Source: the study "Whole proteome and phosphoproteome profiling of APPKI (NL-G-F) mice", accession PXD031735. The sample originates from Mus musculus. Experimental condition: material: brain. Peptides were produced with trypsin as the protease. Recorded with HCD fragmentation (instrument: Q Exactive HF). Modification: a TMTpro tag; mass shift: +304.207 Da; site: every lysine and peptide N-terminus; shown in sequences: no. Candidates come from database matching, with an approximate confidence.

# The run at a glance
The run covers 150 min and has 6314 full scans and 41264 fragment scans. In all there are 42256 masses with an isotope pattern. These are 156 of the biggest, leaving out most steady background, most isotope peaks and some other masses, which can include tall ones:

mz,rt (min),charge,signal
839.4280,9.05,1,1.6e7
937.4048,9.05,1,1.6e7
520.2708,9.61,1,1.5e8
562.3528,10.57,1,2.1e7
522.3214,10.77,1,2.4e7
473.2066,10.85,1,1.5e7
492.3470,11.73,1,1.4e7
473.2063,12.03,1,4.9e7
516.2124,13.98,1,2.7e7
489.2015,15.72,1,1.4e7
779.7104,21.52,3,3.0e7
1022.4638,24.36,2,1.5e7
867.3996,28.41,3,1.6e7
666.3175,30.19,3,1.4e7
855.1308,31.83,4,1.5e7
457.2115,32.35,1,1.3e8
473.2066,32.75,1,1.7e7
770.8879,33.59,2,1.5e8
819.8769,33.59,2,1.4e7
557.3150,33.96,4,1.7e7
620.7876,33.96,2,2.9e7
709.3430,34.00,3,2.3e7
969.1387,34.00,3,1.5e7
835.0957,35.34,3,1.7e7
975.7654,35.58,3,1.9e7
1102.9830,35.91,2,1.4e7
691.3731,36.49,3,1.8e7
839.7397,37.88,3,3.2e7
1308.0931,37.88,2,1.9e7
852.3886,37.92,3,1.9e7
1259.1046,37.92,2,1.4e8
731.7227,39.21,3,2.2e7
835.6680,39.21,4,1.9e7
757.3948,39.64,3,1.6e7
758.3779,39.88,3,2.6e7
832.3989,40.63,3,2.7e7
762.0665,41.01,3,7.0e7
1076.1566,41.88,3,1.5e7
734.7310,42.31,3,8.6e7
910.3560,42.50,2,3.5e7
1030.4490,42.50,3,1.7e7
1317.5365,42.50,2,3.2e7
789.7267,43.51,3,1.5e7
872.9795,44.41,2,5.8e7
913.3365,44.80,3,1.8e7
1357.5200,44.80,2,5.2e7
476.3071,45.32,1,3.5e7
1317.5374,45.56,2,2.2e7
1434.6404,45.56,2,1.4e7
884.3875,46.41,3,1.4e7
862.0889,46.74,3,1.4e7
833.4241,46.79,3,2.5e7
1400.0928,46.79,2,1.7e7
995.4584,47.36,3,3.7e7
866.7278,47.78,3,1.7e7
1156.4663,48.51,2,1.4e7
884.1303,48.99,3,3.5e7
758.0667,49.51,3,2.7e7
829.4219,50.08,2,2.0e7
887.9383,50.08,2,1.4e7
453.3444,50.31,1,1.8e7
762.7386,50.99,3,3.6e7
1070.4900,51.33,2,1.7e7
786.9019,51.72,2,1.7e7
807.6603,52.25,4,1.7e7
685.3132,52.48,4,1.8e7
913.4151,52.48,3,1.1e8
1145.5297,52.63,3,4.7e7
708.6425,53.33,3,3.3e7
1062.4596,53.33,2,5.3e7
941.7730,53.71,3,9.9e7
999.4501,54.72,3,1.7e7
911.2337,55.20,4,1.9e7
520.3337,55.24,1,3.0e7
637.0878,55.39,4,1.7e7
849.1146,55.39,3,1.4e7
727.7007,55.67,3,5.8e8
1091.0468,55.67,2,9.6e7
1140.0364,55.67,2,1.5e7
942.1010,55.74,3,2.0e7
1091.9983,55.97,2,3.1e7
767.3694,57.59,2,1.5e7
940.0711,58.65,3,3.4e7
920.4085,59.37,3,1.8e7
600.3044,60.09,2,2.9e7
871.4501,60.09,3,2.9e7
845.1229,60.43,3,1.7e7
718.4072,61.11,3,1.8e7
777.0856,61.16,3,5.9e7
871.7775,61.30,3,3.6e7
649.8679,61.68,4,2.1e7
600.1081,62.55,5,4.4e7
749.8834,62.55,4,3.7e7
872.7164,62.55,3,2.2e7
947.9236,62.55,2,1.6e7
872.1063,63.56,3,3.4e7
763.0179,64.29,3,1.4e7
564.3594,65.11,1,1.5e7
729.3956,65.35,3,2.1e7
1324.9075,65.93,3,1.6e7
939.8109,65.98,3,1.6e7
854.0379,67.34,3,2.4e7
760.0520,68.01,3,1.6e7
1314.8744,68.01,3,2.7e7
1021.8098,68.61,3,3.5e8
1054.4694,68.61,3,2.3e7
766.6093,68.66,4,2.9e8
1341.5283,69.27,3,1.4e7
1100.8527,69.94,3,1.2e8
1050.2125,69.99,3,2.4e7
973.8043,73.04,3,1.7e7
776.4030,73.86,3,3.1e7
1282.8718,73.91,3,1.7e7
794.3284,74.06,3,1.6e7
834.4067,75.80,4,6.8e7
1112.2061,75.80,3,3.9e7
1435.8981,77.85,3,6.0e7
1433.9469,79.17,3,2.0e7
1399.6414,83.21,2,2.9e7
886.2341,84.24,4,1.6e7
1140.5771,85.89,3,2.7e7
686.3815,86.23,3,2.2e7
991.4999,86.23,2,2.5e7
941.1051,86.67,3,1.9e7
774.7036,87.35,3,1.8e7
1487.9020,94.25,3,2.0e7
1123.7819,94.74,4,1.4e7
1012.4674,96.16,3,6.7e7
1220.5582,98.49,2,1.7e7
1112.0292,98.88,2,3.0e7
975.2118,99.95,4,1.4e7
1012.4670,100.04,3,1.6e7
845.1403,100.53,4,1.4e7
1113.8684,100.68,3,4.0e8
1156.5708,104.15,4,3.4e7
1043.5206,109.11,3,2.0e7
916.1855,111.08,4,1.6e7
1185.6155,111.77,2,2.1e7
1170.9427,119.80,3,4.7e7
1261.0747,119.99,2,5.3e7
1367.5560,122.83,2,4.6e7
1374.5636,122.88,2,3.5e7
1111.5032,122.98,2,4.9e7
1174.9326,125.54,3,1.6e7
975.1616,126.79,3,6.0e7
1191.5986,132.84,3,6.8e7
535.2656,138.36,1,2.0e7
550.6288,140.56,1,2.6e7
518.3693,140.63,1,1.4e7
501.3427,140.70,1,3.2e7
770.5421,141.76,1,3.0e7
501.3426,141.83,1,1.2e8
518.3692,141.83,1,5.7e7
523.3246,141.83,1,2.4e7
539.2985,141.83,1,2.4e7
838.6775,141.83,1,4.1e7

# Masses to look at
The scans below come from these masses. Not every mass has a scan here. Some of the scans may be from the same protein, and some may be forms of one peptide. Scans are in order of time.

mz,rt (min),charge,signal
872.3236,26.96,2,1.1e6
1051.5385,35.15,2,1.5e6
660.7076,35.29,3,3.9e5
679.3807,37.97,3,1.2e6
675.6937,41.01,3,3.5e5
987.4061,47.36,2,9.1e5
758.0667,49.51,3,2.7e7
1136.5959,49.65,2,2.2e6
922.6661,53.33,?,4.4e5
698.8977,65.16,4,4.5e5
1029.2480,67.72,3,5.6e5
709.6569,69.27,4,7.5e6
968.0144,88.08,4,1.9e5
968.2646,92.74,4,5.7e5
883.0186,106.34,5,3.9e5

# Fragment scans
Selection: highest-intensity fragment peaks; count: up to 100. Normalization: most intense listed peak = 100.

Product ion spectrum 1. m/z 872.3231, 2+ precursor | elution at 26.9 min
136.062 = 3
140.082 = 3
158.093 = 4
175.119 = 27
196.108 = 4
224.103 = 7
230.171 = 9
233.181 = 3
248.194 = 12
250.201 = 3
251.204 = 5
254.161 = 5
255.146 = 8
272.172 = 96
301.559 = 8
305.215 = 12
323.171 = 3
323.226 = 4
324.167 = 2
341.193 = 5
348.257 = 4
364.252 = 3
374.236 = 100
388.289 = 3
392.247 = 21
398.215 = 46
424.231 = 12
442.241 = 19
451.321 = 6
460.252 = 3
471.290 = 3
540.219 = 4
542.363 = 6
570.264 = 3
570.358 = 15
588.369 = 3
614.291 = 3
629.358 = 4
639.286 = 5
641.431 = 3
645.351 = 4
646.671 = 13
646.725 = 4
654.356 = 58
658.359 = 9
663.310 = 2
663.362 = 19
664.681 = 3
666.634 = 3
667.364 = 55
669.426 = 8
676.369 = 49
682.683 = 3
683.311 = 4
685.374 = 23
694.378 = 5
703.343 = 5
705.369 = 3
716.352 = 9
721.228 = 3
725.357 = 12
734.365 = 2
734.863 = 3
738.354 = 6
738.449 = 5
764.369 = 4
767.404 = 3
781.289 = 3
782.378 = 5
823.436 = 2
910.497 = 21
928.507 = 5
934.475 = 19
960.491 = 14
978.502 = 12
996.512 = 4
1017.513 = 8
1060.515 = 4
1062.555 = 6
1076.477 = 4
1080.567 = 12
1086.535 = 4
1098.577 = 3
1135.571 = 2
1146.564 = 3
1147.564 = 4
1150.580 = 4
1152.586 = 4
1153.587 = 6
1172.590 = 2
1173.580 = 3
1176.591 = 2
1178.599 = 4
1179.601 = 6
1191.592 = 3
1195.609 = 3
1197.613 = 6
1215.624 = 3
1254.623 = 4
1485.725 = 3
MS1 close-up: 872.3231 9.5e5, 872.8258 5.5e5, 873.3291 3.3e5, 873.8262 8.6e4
Hits: unassigned

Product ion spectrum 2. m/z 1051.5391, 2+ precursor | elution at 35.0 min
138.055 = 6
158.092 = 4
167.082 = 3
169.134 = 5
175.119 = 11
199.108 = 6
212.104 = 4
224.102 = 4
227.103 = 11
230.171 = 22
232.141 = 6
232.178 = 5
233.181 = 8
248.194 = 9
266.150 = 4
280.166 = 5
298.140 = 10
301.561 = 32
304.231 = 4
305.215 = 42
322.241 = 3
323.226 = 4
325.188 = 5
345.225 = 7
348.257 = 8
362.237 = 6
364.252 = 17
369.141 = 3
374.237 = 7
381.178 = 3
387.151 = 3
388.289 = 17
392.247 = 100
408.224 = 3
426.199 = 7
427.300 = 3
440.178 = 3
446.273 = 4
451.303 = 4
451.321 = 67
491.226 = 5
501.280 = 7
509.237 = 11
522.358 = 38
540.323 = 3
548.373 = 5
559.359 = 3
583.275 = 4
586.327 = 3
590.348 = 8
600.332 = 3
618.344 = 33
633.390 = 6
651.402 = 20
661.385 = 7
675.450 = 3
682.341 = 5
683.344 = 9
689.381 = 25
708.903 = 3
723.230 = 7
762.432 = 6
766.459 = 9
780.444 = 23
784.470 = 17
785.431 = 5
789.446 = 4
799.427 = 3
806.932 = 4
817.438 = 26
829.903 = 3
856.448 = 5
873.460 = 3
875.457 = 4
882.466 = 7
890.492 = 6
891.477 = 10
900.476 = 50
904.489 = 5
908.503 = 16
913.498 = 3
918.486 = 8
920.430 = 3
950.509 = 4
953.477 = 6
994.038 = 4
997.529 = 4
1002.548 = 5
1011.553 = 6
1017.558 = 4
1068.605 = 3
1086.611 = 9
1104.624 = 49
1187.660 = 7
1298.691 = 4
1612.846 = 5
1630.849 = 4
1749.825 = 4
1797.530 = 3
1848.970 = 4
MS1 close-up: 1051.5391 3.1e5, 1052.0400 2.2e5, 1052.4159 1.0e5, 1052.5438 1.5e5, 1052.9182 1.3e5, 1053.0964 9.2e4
Hits:
  SPEAQT(ph)PVQEEAK 0.99
Source protein: Neurofilament heavy polypeptide (Nefh, P19246)
Peaks accounted for: 392.247 -> b1; 451.321 -> y1; 900.476 -> b6-H3PO4; 1104.624 -> y7; 305.215 -> cleaved tag; 522.358 -> y2; 618.344 -> b3; 817.438 -> b5; 689.381 -> b4; 780.444 -> y4; 651.402 -> y3; 364.252 -> a1; 908.503 -> y5; 227.103 -> internal-PE; 298.140 -> internal-PEA; 891.477 -> y5-NH3; 1086.611 -> y7-H2O; 590.348 -> a3; 426.199 -> internal-PEAQ; 1187.660 -> y8-H3PO4; 661.385 -> a4; 890.492 -> y5-H2O; 633.390 -> y3-H2O; 762.432 -> y4-H2O; 199.108 -> internal-PE-CO; 1002.548 -> precursor-H3PO4++; 1612.846 -> y12-H3PO4; 325.188 -> internal-PVQ; 583.275 -> internal-PVQEE; 806.932 -> y12-H3PO4++; 789.446 -> a5; 997.529 -> b7-H3PO4; 799.427 -> b5-H2O; 600.332 -> b3-H2O; 387.151 -> internal-QEE; 369.141 -> internal-QEE-H2O

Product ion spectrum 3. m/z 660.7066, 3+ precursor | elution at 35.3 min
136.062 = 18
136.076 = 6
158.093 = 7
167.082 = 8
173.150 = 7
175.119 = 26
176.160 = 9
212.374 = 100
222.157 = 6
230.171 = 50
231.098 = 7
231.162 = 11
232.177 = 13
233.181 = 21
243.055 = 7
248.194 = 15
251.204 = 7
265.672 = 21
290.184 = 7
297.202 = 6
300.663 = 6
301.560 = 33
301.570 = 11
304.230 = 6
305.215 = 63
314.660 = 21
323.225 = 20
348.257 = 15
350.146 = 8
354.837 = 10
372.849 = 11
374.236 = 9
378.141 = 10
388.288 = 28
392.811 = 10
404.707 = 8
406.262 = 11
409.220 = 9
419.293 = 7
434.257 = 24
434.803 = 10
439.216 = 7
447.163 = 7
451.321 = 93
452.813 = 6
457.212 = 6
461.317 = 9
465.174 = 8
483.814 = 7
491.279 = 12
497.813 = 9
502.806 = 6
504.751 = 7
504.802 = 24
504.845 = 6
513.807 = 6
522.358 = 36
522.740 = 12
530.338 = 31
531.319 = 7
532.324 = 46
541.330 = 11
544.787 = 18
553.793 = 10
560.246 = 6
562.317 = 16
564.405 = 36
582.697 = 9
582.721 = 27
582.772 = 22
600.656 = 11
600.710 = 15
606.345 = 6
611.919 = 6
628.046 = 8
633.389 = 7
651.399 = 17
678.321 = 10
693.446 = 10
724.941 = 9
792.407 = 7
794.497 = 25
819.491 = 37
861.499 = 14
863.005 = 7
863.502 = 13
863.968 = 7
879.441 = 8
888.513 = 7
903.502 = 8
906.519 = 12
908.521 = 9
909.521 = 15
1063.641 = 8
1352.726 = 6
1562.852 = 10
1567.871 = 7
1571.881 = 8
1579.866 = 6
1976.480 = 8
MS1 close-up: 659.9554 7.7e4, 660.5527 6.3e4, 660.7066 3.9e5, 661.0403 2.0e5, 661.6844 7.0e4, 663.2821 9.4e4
Hits:
  EGAKS(ph)PAEAK 0.99
Source protein: Neurofilament heavy polypeptide (Nefh, P19246)
Peaks accounted for: 451.321 -> y1; 305.215 -> cleaved tag; 532.324 -> b5-H3PO4++; 819.491 -> y5; 522.358 -> y2; 434.257 -> b1; 651.399 -> y3; 562.317 -> b3; 491.279 -> b2; 406.262 -> a1; 497.813 -> b4++; 724.941 -> y9-H3PO4++; 1063.641 -> b5-H3PO4; 628.046 -> precursor-H3PO4+++; 888.513 -> y6-H3PO4; 633.389 -> y3-H2O

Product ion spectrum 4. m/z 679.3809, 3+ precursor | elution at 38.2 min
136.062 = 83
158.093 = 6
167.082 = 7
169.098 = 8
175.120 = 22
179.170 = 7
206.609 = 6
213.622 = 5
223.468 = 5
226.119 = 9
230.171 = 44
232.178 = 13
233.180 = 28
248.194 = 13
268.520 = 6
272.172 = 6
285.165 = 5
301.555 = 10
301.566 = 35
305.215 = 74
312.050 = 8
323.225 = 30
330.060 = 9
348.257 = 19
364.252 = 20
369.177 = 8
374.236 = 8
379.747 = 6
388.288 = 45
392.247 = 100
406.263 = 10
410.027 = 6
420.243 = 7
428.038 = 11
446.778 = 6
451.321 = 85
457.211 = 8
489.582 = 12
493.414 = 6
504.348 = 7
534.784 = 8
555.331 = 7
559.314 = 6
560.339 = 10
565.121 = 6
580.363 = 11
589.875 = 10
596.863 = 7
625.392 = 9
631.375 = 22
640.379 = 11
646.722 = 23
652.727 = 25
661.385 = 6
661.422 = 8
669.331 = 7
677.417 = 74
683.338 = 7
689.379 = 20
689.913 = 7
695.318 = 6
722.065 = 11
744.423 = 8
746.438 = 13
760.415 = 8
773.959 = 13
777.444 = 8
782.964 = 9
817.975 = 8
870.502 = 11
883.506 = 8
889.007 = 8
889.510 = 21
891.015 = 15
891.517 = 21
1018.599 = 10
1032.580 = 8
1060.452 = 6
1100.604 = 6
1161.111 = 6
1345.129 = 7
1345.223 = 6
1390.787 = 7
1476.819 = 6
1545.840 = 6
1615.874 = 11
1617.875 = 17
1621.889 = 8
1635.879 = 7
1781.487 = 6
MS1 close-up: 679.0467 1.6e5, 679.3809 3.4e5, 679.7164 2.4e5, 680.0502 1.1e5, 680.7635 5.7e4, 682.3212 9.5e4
Hits:
  SPAEAKS(ph)PEK 0.99
Source protein: Neurofilament heavy polypeptide (Nefh, P19246)
Peaks accounted for: 392.247 -> b1; 451.321 -> y1; 677.417 -> y3; 305.215 -> cleaved tag; 646.722 -> precursor-H3PO4+++; 631.375 -> b7-H3PO4++; 364.252 -> a1; 689.379 -> b4; 746.438 -> y4-H3PO4; 773.959 -> y9-H3PO4++; 580.363 -> y2; 589.875 -> y5-H3PO4++; 560.339 -> b3; 625.392 -> y6-H3PO4++; 369.177 -> internal-PAEA; 744.423 -> b9-H3PO4++; 760.415 -> b5; 689.913 -> y7-H3PO4++; 596.863 -> b6++; 661.385 -> a4

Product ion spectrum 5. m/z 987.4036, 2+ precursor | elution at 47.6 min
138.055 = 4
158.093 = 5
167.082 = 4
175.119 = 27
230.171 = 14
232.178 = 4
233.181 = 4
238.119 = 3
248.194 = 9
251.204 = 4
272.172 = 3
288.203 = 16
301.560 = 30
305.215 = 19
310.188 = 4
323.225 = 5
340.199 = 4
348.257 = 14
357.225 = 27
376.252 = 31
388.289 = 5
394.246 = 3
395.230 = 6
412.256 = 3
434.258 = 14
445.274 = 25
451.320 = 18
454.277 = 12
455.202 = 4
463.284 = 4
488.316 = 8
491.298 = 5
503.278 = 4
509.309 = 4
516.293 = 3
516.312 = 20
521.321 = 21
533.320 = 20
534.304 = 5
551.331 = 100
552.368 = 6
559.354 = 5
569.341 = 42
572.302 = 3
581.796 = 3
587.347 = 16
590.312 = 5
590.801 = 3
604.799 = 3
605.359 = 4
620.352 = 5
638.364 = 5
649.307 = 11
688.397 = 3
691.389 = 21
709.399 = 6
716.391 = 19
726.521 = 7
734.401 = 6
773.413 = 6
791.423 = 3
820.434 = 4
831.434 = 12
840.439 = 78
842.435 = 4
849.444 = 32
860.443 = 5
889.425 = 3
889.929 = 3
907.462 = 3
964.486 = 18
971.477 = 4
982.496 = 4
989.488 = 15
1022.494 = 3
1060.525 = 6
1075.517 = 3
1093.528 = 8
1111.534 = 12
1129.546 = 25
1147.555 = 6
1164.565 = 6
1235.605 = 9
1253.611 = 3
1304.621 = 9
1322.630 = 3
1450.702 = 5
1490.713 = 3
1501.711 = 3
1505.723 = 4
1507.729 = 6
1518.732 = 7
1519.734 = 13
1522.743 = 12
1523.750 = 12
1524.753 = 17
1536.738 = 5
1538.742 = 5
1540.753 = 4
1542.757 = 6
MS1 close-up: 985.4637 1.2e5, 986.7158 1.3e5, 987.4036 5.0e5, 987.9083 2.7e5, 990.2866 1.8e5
Hits:
  ASAAEGS(ph)EAS(ph)PPS(ph)LR 0.85
  AS(ph)AAEGSEAS(ph)PPS(ph)LR 0.10
Source protein: Kelch repeat and BTB domain-containing protein 11 (Kbtbd11, Q8BNW9)
Fragments explained for the first candidate: 551.331 -> y5-H3PO4; 376.252 -> b1; 357.225 -> y3-H3PO4; 175.119 -> y1; 445.274 -> b2-H2O; 516.312 -> b3-H2O; 305.215 -> cleaved tag; 716.391 -> b5-H2O; 288.203 -> y2; 587.347 -> b4-H2O; 989.488 -> b8-H3PO4; 348.257 -> a1; 454.277 -> y4-H3PO4; 649.307 -> y5; 773.413 -> b6-H2O; 734.401 -> b5; 1060.525 -> b9-H3PO4; 158.093 -> y1-NH3; 860.443 -> b7-H3PO4; 463.284 -> b2; 605.359 -> b4; 455.202 -> y3; 791.423 -> b6

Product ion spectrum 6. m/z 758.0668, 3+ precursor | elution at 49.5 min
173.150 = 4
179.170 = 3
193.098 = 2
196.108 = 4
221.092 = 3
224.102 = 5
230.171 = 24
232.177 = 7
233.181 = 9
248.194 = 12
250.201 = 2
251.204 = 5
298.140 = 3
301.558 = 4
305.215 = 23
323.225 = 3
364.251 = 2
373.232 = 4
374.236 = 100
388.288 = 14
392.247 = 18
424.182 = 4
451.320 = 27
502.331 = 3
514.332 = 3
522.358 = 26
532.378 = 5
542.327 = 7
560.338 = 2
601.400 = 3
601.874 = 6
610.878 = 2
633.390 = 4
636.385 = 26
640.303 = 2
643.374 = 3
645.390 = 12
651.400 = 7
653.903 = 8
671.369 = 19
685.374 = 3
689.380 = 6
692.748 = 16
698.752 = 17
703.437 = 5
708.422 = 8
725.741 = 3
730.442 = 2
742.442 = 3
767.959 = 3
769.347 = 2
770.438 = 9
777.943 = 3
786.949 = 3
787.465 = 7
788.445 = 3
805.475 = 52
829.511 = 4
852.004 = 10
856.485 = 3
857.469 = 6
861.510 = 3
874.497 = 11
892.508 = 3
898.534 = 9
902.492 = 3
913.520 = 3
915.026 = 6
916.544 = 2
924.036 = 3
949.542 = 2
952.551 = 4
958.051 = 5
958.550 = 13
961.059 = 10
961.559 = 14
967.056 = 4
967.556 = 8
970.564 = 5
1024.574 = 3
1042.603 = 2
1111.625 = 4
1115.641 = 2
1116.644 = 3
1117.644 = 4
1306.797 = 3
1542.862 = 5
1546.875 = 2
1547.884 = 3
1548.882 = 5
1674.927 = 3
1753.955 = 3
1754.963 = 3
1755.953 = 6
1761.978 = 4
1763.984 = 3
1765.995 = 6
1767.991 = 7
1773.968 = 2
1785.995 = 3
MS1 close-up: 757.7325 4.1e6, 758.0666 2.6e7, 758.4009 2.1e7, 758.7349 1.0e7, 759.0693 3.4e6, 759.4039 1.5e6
Hits:
  S(ph)PAEVKS(ph)PGEAK 0.99
Source protein: Neurofilament heavy polypeptide (Nefh, P19246)
Peaks accounted for: 805.475 -> y5; 451.320 -> y1; 522.358 -> y2; 305.215 -> cleaved tag; 671.369 -> b4-H3PO4; 874.497 -> y6-H3PO4; 852.004 -> y11-H3PO4++; 770.438 -> b5-H3PO4; 653.903 -> y7-H3PO4++; 708.422 -> y4; 542.327 -> b3-H3PO4; 651.400 -> y3; 787.465 -> y5-H2O; 601.874 -> b6-H3PO4++; 703.437 -> y8-H3PO4++; 633.390 -> y3-H2O; 829.511 -> internal-PAEVK; 298.140 -> internal-PAE; 788.445 -> y5-NH3; 767.959 -> y9-H3PO4++; 685.374 -> b7-H3PO4++; 1306.797 -> y7-H3PO4; 769.347 -> b4; 640.303 -> b3

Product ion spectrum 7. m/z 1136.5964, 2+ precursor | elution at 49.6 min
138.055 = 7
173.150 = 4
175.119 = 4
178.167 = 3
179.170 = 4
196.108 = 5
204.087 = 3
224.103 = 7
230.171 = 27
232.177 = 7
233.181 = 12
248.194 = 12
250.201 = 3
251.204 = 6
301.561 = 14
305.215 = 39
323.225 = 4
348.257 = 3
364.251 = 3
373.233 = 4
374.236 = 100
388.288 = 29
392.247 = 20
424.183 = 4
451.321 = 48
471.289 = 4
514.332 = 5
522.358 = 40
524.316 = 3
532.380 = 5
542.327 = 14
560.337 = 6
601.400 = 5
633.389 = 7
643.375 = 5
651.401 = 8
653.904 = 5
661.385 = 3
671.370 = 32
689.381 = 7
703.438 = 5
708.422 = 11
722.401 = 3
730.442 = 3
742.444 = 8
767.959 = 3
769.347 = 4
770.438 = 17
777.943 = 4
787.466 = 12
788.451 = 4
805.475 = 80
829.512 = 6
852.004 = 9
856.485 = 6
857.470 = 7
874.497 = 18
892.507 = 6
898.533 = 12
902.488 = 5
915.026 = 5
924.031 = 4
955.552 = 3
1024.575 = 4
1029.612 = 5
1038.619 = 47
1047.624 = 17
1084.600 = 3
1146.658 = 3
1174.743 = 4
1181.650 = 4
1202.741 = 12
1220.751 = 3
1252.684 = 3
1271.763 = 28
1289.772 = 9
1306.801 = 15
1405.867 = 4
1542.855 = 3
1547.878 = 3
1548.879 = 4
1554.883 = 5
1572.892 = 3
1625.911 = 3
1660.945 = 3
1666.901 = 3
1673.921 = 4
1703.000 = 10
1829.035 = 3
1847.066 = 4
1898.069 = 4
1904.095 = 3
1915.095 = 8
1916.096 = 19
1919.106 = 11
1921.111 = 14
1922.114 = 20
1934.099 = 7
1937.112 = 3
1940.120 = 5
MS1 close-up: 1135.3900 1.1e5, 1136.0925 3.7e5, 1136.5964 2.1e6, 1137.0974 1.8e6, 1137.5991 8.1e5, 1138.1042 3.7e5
The same neutral mass as scan 6, in a different charge state and at about the same time. The peaks in common include that scan's b4, y1, y2, y3, y4 and y5.
Hits:
  S(ph)PAEVKS(ph)PGEAK 0.99
Source protein: Neurofilament heavy polypeptide (Nefh, P19246)
Peaks accounted for: 805.475 -> y5; 451.321 -> y1; 522.358 -> y2; 305.215 -> cleaved tag; 671.370 -> b4-H3PO4; 874.497 -> y6-H3PO4; 770.438 -> b5-H3PO4; 1306.801 -> y7-H3PO4; 542.327 -> b3-H3PO4; 787.466 -> y5-H2O; 1202.741 -> b6-H3PO4; 708.422 -> y4; 1703.000 -> y11-H3PO4; 852.004 -> y11-H3PO4++; 651.401 -> y3; 633.389 -> y3-H2O; 829.512 -> internal-PAEVK; 703.438 -> y8-H3PO4++; 653.904 -> y7-H3PO4++; 1405.867 -> y8-H3PO4; 769.347 -> b4; 788.451 -> y5-NH3; 471.289 -> b2-H3PO4; 767.959 -> y9-H3PO4++

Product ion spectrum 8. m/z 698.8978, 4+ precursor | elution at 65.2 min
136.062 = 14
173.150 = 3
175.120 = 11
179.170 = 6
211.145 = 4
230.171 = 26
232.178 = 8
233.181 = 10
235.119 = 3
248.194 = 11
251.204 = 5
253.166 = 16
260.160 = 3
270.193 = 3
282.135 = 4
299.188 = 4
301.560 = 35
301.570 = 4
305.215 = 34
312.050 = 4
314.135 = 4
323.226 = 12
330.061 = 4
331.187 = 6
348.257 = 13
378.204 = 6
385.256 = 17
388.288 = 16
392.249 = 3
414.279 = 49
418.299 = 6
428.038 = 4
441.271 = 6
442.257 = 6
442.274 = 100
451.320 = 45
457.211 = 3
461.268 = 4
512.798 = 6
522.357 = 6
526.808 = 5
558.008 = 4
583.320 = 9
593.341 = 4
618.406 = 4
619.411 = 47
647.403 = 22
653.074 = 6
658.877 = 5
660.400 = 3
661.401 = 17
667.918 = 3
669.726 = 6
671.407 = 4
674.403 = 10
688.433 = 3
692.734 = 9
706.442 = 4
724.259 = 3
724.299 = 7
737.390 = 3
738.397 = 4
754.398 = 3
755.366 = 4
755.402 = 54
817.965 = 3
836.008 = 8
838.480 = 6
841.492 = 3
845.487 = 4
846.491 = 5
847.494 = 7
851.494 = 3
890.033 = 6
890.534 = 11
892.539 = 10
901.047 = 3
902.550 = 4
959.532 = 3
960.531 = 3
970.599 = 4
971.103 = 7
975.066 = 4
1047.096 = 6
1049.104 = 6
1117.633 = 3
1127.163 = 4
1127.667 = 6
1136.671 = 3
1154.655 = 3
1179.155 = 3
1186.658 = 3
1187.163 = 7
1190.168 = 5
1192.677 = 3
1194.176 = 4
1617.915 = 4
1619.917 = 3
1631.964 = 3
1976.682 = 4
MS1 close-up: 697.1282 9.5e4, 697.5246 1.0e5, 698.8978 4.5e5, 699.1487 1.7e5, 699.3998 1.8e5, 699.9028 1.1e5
Hits:
  HPTDIRPPEQVKS(ph)PAK 0.99
Source protein: Neurofilament heavy polypeptide (Nefh, P19246)
Peaks accounted for: 442.274 -> b1; 755.402 -> b4; 414.279 -> a1; 619.411 -> y3; 451.320 -> y1; 305.215 -> cleaved tag; 253.166 -> y2-NH3++; 674.403 -> precursor-H3PO4++++; 583.320 -> internal-PTDIR; 836.008 -> y10-H3PO4++; 971.103 -> y12-H3PO4++ isotope; 522.357 -> y2; 669.726 -> b12+++; 1127.667 -> y15-H3PO4++ isotope; 512.798 -> b6++; 378.204 -> b4++; 970.599 -> y12-H3PO4++; 1127.163 -> y15-H3PO4++; 314.135 -> internal-PTD; 738.397 -> b10++; 688.433 -> y4-H3PO4; 737.390 -> b4-H2O

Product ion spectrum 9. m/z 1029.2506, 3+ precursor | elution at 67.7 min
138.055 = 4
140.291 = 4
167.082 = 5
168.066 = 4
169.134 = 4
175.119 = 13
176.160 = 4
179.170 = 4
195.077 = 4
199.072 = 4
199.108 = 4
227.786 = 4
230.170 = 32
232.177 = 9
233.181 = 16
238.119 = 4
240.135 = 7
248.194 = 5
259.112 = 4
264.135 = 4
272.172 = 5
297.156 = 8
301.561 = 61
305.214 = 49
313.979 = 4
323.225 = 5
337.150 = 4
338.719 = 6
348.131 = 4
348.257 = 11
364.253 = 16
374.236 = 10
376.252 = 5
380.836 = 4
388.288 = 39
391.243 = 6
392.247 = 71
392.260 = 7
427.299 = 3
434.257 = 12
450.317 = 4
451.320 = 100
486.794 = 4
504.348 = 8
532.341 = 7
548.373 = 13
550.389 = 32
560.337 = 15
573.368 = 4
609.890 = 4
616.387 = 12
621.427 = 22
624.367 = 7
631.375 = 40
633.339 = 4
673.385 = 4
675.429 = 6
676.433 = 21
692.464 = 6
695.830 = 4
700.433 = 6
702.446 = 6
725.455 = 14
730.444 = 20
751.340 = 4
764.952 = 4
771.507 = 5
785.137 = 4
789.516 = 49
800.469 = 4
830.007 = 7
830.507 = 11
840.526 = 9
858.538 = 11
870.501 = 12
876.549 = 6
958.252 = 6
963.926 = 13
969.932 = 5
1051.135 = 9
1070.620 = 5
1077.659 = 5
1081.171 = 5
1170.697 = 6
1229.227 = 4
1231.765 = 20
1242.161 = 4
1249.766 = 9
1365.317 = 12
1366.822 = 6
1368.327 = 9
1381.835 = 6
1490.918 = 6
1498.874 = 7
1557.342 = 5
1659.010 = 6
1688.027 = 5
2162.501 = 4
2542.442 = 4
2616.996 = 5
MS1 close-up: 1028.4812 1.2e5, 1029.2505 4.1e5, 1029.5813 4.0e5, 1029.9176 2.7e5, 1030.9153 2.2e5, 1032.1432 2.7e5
Hits:
  SPAAVKS(ph)PAEAKS(ph)PAAVK 0.99
Source protein: Neurofilament heavy polypeptide (Nefh, P19246)
Peaks accounted for: 451.320 -> y1; 392.247 -> b1; 789.516 -> y5; 305.214 -> cleaved tag; 631.375 -> b4; 550.389 -> y2; 621.427 -> y3; 1231.765 -> b7-H3PO4; 730.444 -> b5; 364.253 -> a1; 560.337 -> b3; 616.387 -> b7-H3PO4++; 858.538 -> y6-H3PO4; 830.507 -> y11-H3PO4++ isotope; 504.348 -> internal-AK; 830.007 -> y11-H3PO4++; 532.341 -> a3; 240.135 -> internal-PAA; 692.464 -> y4; 700.433 -> b9-H3PO4++; 1490.918 -> y9-H3PO4; 1659.010 -> y11-H3PO4; 702.446 -> a5; 771.507 -> internal-PAAVK; 764.952 -> b10-H3PO4++; 800.469 -> b11-H3PO4++; 573.368 -> b6-NH3++

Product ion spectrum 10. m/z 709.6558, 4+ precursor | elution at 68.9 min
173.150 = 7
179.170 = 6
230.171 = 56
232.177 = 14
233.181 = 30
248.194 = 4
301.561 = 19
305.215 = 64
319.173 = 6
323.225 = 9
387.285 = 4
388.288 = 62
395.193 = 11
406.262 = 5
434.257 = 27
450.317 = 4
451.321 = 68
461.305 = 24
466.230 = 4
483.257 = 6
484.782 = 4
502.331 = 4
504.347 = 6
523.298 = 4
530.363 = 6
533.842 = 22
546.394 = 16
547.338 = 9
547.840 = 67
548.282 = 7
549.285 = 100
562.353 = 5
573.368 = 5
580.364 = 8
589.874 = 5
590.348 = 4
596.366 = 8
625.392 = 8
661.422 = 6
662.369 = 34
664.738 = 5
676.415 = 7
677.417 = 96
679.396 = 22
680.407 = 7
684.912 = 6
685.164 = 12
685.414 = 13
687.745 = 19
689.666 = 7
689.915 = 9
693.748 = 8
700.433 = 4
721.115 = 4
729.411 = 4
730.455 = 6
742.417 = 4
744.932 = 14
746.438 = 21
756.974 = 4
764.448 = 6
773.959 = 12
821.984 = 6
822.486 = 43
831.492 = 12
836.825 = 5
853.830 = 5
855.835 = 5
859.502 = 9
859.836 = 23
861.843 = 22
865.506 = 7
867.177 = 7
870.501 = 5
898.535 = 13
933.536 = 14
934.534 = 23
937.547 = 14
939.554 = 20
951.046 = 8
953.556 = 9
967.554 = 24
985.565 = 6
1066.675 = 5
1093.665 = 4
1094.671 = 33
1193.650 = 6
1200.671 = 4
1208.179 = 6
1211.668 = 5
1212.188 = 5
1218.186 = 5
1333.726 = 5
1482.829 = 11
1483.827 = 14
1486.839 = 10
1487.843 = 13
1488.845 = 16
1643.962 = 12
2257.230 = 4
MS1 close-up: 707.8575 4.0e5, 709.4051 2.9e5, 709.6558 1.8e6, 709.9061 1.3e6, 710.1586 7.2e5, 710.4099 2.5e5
Hits:
  EDIKPPAEAKS(ph)PEK 0.99
Source protein: Neurofilament heavy polypeptide (Nefh, P19246)
Peaks accounted for: 549.285 -> b2; 677.417 -> y3; 451.321 -> y1; 547.840 -> b4++; 305.215 -> cleaved tag; 822.486 -> y10-H3PO4++; 662.369 -> b3; 1094.671 -> b4; 434.257 -> b1; 746.438 -> y4-H3PO4; 546.394 -> internal-IK; 1488.845 -> b8; 744.932 -> b8++; 685.414 -> precursor-H3PO4++++ isotope; 898.535 -> internal-PPAEAK; 1643.962 -> y10-H3PO4; 685.164 -> precursor-H3PO4++++; 773.959 -> y9-H3PO4++; 395.193 -> internal-PPAE; 689.915 -> y7-H3PO4++; 596.366 -> b5++; 625.392 -> y6-H3PO4++; 580.364 -> y2; 680.407 -> b7++; 504.347 -> internal-AK; 530.363 -> internal-KP; 661.422 -> internal-DIK; 589.874 -> y5-H3PO4++; 406.262 -> a1; 562.353 -> y2-H2O; 1066.675 -> a4; 664.738 -> b10+++; 466.230 -> internal-PPAEA

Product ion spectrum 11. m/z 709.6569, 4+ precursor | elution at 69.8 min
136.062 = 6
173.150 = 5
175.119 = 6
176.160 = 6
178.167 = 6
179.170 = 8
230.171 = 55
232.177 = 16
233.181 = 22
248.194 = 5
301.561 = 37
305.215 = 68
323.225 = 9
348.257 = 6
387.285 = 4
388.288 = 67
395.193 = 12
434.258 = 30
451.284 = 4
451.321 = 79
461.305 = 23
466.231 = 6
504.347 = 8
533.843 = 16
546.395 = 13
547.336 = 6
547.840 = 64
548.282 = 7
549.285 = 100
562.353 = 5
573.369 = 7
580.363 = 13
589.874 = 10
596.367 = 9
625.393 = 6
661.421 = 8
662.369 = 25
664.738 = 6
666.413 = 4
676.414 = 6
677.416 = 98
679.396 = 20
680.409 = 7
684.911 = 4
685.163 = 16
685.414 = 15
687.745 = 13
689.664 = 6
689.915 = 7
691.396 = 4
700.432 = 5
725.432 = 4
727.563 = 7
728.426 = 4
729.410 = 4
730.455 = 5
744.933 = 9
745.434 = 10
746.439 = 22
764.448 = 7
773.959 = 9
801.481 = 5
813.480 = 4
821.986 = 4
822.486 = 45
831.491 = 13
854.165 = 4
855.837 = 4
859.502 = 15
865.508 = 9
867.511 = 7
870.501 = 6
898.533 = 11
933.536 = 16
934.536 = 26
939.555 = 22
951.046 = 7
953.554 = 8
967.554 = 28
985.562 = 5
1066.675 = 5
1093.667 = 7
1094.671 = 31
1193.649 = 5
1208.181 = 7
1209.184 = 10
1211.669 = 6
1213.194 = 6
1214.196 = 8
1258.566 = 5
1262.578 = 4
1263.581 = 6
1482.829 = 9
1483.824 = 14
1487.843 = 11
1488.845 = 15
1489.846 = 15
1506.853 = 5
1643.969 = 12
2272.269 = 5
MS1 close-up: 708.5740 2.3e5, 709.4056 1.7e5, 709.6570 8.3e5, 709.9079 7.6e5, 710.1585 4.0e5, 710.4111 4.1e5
The same precursor as scan 10. Shared peaks include that scan's b5++, b7++, b8, b8++, b10+++, y1, y2 and y3.
Hits:
  EDIKPPAEAKS(ph)PEK 0.99
Source protein: Neurofilament heavy polypeptide (Nefh, P19246)
Peaks accounted for: 549.285 -> b2; 677.416 -> y3; 451.321 -> y1; 305.215 -> cleaved tag; 547.840 -> b4++; 822.486 -> y10-H3PO4++; 1094.671 -> b4; 434.258 -> b1; 662.369 -> b3; 746.439 -> y4-H3PO4; 685.163 -> precursor-H3PO4++++; 685.414 -> precursor-H3PO4++++ isotope; 1489.846 -> b8 isotope; 1488.845 -> b8; 546.395 -> internal-IK; 580.363 -> y2; 1643.969 -> y10-H3PO4; 395.193 -> internal-PPAE; 898.533 -> internal-PPAEAK; 745.434 -> b8++ isotope; 589.874 -> y5-H3PO4++; 744.933 -> b8++; 596.367 -> b5++; 773.959 -> y9-H3PO4++; 661.421 -> internal-DIK; 504.347 -> internal-AK; 689.915 -> y7-H3PO4++; 680.409 -> b7++; 466.231 -> internal-PPAEA; 625.393 -> y6-H3PO4++; 664.738 -> b10+++; 562.353 -> y2-H2O; 801.481 -> internal-PAEAK; 1066.675 -> a4

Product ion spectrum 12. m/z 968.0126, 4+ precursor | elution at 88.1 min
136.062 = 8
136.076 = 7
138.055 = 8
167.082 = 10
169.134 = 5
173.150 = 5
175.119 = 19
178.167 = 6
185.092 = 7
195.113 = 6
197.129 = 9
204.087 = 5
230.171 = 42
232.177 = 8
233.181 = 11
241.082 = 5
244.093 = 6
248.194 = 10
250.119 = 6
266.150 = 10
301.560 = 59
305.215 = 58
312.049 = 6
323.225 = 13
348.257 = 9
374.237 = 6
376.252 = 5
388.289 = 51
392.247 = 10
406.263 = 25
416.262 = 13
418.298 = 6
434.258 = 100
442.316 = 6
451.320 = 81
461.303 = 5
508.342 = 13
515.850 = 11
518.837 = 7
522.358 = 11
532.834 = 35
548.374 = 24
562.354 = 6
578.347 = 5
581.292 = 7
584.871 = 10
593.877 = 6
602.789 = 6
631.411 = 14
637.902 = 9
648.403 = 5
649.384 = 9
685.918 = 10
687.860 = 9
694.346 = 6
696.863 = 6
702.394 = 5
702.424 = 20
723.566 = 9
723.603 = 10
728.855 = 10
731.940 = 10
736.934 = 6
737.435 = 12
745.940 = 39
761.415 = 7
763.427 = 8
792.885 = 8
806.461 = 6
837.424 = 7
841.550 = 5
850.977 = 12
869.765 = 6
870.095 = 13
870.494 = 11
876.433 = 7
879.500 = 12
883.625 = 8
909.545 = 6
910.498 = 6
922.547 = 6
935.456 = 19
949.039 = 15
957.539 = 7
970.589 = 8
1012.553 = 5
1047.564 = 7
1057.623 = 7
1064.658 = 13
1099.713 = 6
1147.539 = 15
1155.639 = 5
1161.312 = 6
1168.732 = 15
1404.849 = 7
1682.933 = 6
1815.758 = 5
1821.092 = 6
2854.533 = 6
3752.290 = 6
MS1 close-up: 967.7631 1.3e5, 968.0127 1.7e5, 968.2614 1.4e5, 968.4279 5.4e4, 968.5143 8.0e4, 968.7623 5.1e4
Hits:
  EPTKPLESPTS(ph)PVSNETTSS(ph)FKK via the M+1 peak 0.35
  EPTKPLES(ph)PTSPVSNETTSS(ph)FKK via the M+1 peak 0.20
  EPTKPLESPTS(ph)PVSNETTS(ph)SFKK via the M+1 peak 0.10
  EPTKPLESPT(ph)SPVSNETTSS(ph)FKK via the M+1 peak 0.05
  something else 0.30
Source protein: A-kinase anchor protein 12 (Akap12, Q9WTQ5), if the peptide is right
Fragments explained for the first candidate: 434.258 -> b1; 451.320 -> y1; 305.215 -> cleaved tag; 745.940 -> b8++; 532.834 -> b4++; 406.263 -> a1; 702.424 -> b7++; 935.456 -> y19+++; 631.411 -> internal-PTK; 1064.658 -> b4; 879.500 -> b11-H3PO4++; 737.435 -> b8-H2O++ isotope; 515.850 -> y3++; 637.902 -> b6++; 970.589 -> internal-PTKPLE; 883.625 -> y2; 1099.713 -> y4-H3PO4; 736.934 -> b8-H2O++; 593.877 -> y5-H3PO4++; 442.316 -> y2++; 841.550 -> internal-PTKPL

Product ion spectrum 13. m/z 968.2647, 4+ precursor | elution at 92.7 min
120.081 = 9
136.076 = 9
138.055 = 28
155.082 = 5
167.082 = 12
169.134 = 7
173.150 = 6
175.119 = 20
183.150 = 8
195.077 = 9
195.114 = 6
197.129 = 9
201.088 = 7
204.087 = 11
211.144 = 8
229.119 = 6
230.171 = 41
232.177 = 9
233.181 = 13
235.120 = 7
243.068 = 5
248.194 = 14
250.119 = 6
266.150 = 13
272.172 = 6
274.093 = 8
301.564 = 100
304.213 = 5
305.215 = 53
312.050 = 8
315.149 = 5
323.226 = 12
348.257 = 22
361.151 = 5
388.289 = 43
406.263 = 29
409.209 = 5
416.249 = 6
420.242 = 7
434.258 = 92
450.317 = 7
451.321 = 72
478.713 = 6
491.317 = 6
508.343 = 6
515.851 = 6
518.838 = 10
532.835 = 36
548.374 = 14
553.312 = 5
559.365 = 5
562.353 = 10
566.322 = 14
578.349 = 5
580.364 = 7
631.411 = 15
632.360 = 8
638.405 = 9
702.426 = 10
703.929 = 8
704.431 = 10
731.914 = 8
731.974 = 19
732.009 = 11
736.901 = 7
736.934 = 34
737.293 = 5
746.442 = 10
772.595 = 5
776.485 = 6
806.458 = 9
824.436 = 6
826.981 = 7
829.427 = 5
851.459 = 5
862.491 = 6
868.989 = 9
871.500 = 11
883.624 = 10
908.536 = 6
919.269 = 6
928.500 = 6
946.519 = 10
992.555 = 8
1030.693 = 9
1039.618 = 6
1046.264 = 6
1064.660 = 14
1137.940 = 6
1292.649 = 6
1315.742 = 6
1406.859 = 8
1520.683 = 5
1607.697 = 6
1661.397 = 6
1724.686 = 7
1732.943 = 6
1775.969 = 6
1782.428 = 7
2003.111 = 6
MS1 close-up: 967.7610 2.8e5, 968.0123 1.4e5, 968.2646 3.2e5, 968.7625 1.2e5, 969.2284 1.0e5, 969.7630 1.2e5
Hits:
  EPTKPLES(ph)PTS(ph)PVSNETTSSFKK via the M+2 peak 0.80
  EPTKPLES(ph)PT(ph)SPVSNETTSSFKK via the M+2 peak 0.10
Source protein: A-kinase anchor protein 12 (Akap12, Q9WTQ5)
Fragments explained for the first candidate: 434.258 -> b1; 451.321 -> y1; 305.215 -> cleaved tag; 532.835 -> b4++; 736.934 -> b8-H3PO4++; 406.263 -> a1; 631.411 -> internal-PTK; 1064.660 -> b4; 704.431 -> y7++ isotope; 883.624 -> y2; 702.426 -> b7++; 868.989 -> y10++; 120.081 -> imm F; 1030.693 -> y3; 1406.859 -> y7; 703.929 -> y7++; 632.360 -> b3; 515.851 -> y3++; 559.365 -> y4++

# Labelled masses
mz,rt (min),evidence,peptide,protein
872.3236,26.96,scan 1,unknown,-
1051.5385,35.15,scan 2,SPEAQT(ph)PVQEEAK,Nefh
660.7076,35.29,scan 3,EGAKS(ph)PAEAK,Nefh
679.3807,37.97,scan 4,SPAEAKS(ph)PEK,Nefh
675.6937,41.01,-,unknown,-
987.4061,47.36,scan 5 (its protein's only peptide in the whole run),ASAAEGS(ph)EAS(ph)PPS(ph)LR (site uncertain),Kbtbd11 (rests on one peptide)
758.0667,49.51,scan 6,S(ph)PAEVKS(ph)PGEAK,Nefh
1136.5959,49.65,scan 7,S(ph)PAEVKS(ph)PGEAK,Nefh
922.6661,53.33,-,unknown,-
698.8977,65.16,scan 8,HPTDIRPPEQVKS(ph)PAK,Nefh
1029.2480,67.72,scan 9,SPAAVKS(ph)PAEAKS(ph)PAAVK,Nefh
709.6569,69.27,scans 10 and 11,EDIKPPAEAKS(ph)PEK,Nefh
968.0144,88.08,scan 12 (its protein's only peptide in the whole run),EPTKPLESPTS(ph)PVSNETTSS(ph)FKK via the M+1 peak (only a guess),"Akap12, if the peptide is right (rests on one peptide)"
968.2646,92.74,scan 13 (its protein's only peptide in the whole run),EPTKPLES(ph)PTS(ph)PVSNETTSSFKK via the M+2 peak (site uncertain),Akap12 (rests on one peptide)
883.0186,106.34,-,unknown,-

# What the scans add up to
- Scans 2, 3, 4, 6, 7, 8, 9, 10 and 11: 7 peptides of Neurofilament heavy polypeptide (Nefh, P19246). These scans cover residues 673-684, 721-738, 779-792, 799-812 and 834-862 of its 1090 residues.